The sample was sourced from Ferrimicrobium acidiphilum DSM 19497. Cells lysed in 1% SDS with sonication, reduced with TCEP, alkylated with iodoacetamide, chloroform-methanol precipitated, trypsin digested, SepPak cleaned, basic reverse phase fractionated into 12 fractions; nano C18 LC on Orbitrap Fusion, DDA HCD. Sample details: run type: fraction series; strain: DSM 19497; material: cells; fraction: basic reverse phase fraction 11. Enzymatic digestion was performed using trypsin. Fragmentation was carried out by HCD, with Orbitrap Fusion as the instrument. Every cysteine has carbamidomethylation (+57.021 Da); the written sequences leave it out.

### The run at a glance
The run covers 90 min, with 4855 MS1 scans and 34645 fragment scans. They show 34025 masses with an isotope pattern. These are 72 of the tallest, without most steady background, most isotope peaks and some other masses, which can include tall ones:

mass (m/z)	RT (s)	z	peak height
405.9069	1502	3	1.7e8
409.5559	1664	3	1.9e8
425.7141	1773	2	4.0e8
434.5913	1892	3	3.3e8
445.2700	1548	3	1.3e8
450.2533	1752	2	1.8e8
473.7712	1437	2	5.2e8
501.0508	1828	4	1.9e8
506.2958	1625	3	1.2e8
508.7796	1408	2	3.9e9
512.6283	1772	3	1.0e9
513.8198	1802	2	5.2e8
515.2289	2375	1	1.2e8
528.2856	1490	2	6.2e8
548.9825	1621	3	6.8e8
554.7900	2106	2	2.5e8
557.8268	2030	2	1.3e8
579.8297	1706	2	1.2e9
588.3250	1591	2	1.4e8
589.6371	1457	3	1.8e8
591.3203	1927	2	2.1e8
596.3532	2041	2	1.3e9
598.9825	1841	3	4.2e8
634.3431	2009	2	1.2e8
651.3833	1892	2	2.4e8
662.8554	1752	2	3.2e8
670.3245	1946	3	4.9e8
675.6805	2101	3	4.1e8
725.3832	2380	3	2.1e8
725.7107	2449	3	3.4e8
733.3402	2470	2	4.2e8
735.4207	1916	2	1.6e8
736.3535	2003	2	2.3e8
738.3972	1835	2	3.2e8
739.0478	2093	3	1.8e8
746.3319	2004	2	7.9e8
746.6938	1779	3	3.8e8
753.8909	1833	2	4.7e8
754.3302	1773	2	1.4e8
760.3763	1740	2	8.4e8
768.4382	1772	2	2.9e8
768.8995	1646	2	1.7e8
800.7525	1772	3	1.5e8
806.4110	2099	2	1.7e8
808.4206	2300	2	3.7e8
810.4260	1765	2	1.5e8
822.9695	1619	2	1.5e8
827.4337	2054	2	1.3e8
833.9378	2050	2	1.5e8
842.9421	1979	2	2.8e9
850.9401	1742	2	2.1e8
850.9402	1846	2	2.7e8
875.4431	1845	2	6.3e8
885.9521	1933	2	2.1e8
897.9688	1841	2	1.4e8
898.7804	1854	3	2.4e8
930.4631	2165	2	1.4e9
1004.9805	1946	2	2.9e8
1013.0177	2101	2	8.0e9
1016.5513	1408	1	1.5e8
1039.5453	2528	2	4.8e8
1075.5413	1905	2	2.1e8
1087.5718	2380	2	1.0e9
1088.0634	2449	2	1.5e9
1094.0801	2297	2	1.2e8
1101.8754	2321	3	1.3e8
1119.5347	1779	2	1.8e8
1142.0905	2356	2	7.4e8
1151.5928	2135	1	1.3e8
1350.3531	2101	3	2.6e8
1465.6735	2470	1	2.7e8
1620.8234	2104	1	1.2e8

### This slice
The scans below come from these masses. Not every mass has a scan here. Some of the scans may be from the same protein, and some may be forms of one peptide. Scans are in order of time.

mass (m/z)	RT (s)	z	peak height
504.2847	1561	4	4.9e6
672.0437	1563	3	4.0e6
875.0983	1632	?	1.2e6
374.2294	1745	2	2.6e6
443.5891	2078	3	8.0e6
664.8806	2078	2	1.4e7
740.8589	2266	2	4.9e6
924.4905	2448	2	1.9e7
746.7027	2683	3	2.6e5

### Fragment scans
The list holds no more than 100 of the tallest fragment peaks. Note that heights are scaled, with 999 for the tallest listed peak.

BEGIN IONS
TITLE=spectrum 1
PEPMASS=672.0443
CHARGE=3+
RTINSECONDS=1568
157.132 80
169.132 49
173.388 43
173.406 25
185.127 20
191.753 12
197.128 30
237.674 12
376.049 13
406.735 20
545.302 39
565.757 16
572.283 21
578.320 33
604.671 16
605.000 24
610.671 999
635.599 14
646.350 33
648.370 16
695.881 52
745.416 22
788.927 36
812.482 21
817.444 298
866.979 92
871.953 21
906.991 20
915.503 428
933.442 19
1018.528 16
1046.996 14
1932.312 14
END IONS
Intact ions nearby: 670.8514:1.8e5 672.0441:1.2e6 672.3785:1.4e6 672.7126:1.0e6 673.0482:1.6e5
Sequence: AIPVGSVVHNVELRPGQGGK, probability 90%
Fragment annotation:
  812.48 y8
  406.74 y8 2+
  646.35 y12 2+
  695.88 y13 2+ +V
  745.42 y14 2+ +V
  788.93 y15 2+ +S
  817.44 y16 2+ +G
  866.98 y17 2+ +V
  578.32 y17 3+
  915.50 y18 2+ +P
  610.67 y18 3+
  648.37 y19 3+ +I
  185.13 b2 +AI
  906.99 y18-NH3 2+
  157.13 a2
  169.13 int. PV-CO
  197.13 int. PV

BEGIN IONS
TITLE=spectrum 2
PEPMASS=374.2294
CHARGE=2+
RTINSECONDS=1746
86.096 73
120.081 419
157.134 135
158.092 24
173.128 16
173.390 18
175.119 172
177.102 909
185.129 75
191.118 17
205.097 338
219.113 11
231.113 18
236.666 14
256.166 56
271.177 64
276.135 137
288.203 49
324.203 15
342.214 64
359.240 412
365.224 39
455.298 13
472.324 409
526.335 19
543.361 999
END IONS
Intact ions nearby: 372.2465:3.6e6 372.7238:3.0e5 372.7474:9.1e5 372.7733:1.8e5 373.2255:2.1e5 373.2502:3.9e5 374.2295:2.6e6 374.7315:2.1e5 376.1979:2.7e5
Sequence: GFAIAIR, probability 99%
Fragment annotation:
  175.12 y1 +R
  288.20 y2 +I
  359.24 y3 +A
  472.32 y4 +I
  236.67 y4 2+
  543.36 y5 +A
  205.10 b2 +GF
  276.14 b3 +A
  158.09 y1-NH3
  271.18 y2-NH3
  342.21 y3-NH3
  455.30 y4-NH3
  526.34 y5-NH3
  177.10 a2
  365.22 p-H2O 2+
  157.13 int. AI-CO
  185.13 int. AI
  191.12 int. FA-CO
  219.11 int. FA
  256.17 int. AIA
  86.10 imm. L/I
  120.08 imm. F

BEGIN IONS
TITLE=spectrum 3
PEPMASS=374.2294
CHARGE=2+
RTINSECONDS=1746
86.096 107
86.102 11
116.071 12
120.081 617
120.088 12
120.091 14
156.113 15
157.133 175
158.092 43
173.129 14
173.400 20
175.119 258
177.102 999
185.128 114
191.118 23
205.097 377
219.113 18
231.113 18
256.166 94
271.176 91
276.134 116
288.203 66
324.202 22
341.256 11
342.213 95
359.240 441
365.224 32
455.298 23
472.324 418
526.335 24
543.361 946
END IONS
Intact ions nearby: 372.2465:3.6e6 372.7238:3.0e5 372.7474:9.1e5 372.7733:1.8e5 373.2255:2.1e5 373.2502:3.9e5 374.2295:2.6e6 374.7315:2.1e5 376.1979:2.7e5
Same precursor as scan 2 and at about the same time. The peaks in common include scan 2's b2, b3, y1, y2, y3, y4 and y5.
Sequence: GFAIAIR, probability 99%
Fragment annotation:
  175.12 y1 +R
  288.20 y2 +I
  359.24 y3 +A
  472.32 y4 +I
  543.36 y5 +A
  205.10 b2 +GF
  276.13 b3 +A
  158.09 y1-NH3
  271.18 y2-NH3
  342.21 y3-NH3
  455.30 y4-NH3
  526.34 y5-NH3
  177.10 a2
  365.22 p-H2O 2+
  157.13 int. AI-CO
  185.13 int. AI
  191.12 int. FA-CO
  219.11 int. FA
  256.17 int. AIA
  86.10 imm. L/I
  120.08 imm. F

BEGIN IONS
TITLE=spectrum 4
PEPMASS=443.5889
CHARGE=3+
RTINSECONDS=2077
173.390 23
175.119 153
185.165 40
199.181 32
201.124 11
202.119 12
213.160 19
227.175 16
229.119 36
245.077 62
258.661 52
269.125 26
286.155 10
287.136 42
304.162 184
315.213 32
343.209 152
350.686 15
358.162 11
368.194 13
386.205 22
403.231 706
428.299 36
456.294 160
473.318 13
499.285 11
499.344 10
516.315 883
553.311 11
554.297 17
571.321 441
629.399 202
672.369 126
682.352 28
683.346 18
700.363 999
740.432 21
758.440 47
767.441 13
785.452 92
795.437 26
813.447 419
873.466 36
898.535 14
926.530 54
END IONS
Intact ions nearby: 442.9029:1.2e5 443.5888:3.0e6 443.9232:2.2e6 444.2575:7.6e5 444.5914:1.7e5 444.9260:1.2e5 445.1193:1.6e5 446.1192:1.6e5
Sequence: RSVLDELLVER, probability 99%
Fragment annotation:
  175.12 y1 +R
  304.16 y2 +E
  403.23 y3 +V
  202.12 y3 2+
  516.32 y4 +L
  258.66 y4 2+
  629.40 y5 +L
  758.44 y6 +E
  873.47 y7 +D
  343.21 b3 +RSV
  456.29 b4 +L
  571.32 b5 +D
  700.36 b6 +E
  350.69 b6 2+
  813.45 b7 +L
  926.53 b8 +L
  286.16 y2-H2O
  287.14 y2-NH3
  386.21 y3-NH3
  499.29 y4-NH3
  740.43 y6-H2O
  553.31 b5-H2O
  554.30 b5-NH3
  682.35 b6-H2O
  795.44 b7-H2O
  315.21 a3
  428.30 a4
  672.37 a6
  785.45 a7
  898.54 a8
  185.17 int. VL-CO
  199.18 int. LL-CO
  201.12 int. LD-CO
  213.16 int. VL
  227.18 int. LL
  229.12 int. LD
  245.08 int. DE
  358.16 int. LDE

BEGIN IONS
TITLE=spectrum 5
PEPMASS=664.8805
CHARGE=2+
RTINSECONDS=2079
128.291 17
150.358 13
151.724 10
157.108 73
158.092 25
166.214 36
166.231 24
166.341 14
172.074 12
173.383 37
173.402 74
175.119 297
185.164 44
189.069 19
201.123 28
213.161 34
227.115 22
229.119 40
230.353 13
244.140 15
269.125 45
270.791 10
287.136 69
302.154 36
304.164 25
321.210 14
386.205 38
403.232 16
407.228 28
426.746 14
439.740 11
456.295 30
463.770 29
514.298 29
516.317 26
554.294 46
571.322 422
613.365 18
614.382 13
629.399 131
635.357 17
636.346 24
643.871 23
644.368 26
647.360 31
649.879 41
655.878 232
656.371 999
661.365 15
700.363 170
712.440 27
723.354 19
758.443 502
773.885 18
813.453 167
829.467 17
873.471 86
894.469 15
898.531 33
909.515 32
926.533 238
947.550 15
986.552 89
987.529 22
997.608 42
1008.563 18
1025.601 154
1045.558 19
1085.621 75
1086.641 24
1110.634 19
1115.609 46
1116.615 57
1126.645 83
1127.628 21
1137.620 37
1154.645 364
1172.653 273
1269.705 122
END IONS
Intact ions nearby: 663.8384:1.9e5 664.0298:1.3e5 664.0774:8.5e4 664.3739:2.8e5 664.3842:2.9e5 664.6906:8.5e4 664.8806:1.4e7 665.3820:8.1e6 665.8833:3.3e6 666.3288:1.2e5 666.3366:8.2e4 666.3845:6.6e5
Same neutral mass as scan 4, at another charge and at about the same time. The peaks in common include scan 4's b8, y1, y2, y3, y4, y5, y6 and y7.
Sequence: RSVLDELLVER, probability 99%
Fragment annotation:
  175.12 y1 +R
  304.16 y2 +E
  403.23 y3 +V
  516.32 y4 +L
  629.40 y5 +L
  758.44 y6 +E
  873.47 y7 +D
  986.55 y8 +L
  1085.62 y9 +V
  1172.65 y10 +S
  244.14 b2 +RS
  456.30 b4 +VL
  571.32 b5 +D
  700.36 b6 +E
  813.45 b7 +L
  407.23 b7 2+
  926.53 b8 +L
  463.77 b8 2+
  1025.60 b9 +V
  1154.65 b10 +E
  157.11 y1-H2O
  158.09 y1-NH3
  287.14 y2-NH3
  386.21 y3-NH3
  227.12 b2-NH3
  554.29 b5-NH3
  909.52 b8-NH3
  1137.62 b10-NH3
  997.61 a9
  1126.65 a10
  655.88 p-H2O 2+
  656.37 p-NH3 2+
  185.16 int. VL-CO
  201.12 int. LD-CO
  213.16 int. VL
  229.12 int. LD

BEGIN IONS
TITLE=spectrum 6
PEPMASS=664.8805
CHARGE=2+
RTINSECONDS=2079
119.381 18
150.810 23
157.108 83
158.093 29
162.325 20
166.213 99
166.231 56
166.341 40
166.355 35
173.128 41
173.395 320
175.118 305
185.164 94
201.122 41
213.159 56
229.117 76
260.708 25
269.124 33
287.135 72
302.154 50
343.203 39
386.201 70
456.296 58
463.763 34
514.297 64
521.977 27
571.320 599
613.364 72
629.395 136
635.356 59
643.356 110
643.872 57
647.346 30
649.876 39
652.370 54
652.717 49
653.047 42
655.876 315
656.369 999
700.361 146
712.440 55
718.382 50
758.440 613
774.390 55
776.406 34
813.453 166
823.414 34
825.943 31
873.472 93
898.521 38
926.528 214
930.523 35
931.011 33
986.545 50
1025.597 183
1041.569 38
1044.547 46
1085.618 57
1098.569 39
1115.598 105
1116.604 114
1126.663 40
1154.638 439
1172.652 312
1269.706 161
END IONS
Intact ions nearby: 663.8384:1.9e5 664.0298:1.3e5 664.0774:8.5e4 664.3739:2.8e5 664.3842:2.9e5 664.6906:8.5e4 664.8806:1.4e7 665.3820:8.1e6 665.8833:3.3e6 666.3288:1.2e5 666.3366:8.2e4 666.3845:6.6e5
The same precursor as scan 5 and at about the same time. The peaks in common include that scan's b10, y1, y5, y6, y7, y8, y9 and y10.
Sequence: RSVLDELLVER, probability 99%
Fragment annotation:
  175.12 y1 +R
  629.40 y5
  758.44 y6 +E
  873.47 y7 +D
  986.55 y8 +L
  1085.62 y9 +V
  1172.65 y10 +S
  343.20 b3 +RSV
  456.30 b4 +L
  571.32 b5 +D
  700.36 b6 +E
  813.45 b7 +L
  926.53 b8 +L
  463.76 b8 2+
  1025.60 b9 +V
  1154.64 b10 +E
  157.11 y1-H2O
  158.09 y1-NH3
  287.14 y2-NH3
  386.20 y3-NH3
  655.88 p-H2O 2+
  656.37 p-NH3 2+
  185.16 int. VL-CO
  201.12 int. LD-CO
  213.16 int. VL
  229.12 int. LD

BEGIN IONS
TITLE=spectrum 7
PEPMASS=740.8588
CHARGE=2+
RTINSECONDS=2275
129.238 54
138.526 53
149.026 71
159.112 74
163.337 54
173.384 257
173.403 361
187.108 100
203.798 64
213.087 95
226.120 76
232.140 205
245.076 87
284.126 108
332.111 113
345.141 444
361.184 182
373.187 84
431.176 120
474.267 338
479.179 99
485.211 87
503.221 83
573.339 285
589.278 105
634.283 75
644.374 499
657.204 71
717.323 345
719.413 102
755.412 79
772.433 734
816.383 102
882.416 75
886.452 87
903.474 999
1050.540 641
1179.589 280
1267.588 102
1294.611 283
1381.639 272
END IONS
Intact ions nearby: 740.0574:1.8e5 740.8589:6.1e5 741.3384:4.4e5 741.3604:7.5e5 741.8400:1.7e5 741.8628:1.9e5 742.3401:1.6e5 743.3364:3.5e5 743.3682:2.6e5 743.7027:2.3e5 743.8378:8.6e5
Sequence: VSDEFMQAVLEGR, probability 99%
Fragment annotation:
  232.14 y2 +GR
  361.18 y3 +E
  474.27 y4 +L
  573.34 y5 +V
  644.37 y6 +A
  772.43 y7 +Q
  903.47 y8 +M
  1050.54 y9 +F
  1179.59 y10 +E
  1294.61 y11 +D
  1381.64 y12 +S
  187.11 b2 +VS
  431.18 b4 +DE
  755.41 y7-NH3
  886.45 y8-NH3
  284.13 b3-H2O
  159.11 a2
  245.08 int. DE
  332.11 int. SDE
  479.18 int. SDEF

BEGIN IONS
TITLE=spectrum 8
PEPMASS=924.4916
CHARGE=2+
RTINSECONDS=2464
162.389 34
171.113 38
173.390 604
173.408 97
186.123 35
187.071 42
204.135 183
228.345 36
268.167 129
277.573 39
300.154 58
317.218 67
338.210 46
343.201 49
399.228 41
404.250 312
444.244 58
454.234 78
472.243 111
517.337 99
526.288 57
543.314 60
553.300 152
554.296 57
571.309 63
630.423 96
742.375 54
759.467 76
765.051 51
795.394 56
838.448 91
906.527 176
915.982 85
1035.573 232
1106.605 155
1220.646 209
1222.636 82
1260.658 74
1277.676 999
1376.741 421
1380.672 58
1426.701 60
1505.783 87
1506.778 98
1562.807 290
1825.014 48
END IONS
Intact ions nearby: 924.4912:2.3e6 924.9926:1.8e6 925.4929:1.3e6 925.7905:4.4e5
Sequence: ATIGEVGNAEFELLSIGK, probability 99%
Fragment annotation:
  204.14 y2 +GK
  317.22 y3 +I
  404.25 y4 +S
  517.34 y5 +L
  630.42 y6 +L
  759.47 y7 +E
  906.53 y8 +F
  1035.57 y9 +E
  1106.61 y10 +A
  1220.65 y11 +N
  1277.68 y12 +G
  1376.74 y13 +V
  1505.78 y14 +E
  1562.81 y15 +G
  838.45 y16 2+ +I
  343.20 b4
  472.24 b5 +E
  571.31 b6 +V
  742.38 b8 +GN
  186.12 y2-H2O
  1260.66 y12-NH3
  268.17 b3-H2O
  454.23 b5-H2O
  553.30 b6-H2O
  795.39 b9-H2O
  444.24 a5
  543.31 a6
  915.98 p-NH3 2+
  171.11 int. IG
  187.07 int. GE
  300.15 int. IGE
  1506.78 y14 13C

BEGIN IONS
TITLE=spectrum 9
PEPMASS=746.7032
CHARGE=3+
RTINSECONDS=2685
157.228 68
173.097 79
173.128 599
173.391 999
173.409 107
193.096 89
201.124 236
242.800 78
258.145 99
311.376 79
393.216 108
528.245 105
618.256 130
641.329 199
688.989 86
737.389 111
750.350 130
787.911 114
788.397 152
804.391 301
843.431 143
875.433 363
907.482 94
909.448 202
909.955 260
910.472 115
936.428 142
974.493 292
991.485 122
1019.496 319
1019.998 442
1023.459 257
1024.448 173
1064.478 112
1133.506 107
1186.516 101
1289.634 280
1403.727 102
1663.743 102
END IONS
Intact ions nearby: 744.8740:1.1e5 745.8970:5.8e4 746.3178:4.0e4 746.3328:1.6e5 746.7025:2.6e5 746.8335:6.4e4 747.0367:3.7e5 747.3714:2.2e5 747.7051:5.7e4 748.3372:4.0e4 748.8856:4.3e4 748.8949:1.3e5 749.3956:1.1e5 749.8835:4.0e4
Sequence: SLGYDQTAIDSIVAYIDEHK, probability 99%
Fragment annotation:
  528.25 y4
  641.33 y5 +I
  804.39 y6 +Y
  875.43 y7 +A
  974.49 y8 +V
  1289.63 y11 +DSI
  737.39 y13 2+ +AI
  787.91 y14 2+ +T
  909.45 y16 2+ +DQ
  1019.50 y18 2+ +GY
  201.12 b2 +SL
  258.15 b3 +G
  1064.48 b10
  843.43 y15-NH3 2+
  1133.51 b11-H2O
  173.13 a2
  909.96 y16 2+ 13C
  1020.00 y18 2+ 13C
Probable co-eluting peptide: SAFYSWASNMEAK [z=2] - y7 750.35, y8 936.43, y9 1023.46, y10 1186.52

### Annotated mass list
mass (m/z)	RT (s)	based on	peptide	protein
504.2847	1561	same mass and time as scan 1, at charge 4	AIPVGSVVHNVELRPGQGGK	rplB
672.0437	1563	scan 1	AIPVGSVVHNVELRPGQGGK	rplB
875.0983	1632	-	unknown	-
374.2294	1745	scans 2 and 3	GFAIAIR	atpD2
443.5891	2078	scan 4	RSVLDELLVER	atpD2
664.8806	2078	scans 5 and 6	RSVLDELLVER	atpD2
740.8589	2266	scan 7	VSDEFMQAVLEGR	nrdJ
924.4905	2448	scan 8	ATIGEVGNAEFELLSIGK	rplB
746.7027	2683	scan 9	SLGYDQTAIDSIVAYIDEHK	nrdJ

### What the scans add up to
- Scans 1 and 8: 2 peptides of Large ribosomal subunit protein uL2 (rplB, A0A0D8FWX8). These scans cover residues 134-153 and 190-207 of its 278 residues.
- Scans 2, 3, 4, 5 and 6: 2 peptides of ATP synthase subunit delta (atpD2, A0A0D8FWA4). These scans cover residues 7-13 and 57-67 of its 288 residues.
- Scans 7 and 9: 2 peptides of Vitamin B12-dependent ribonucleotide reductase (nrdJ, A0A0D8FYV7). These scans cover residues 277-289 and 579-598 of its 916 residues.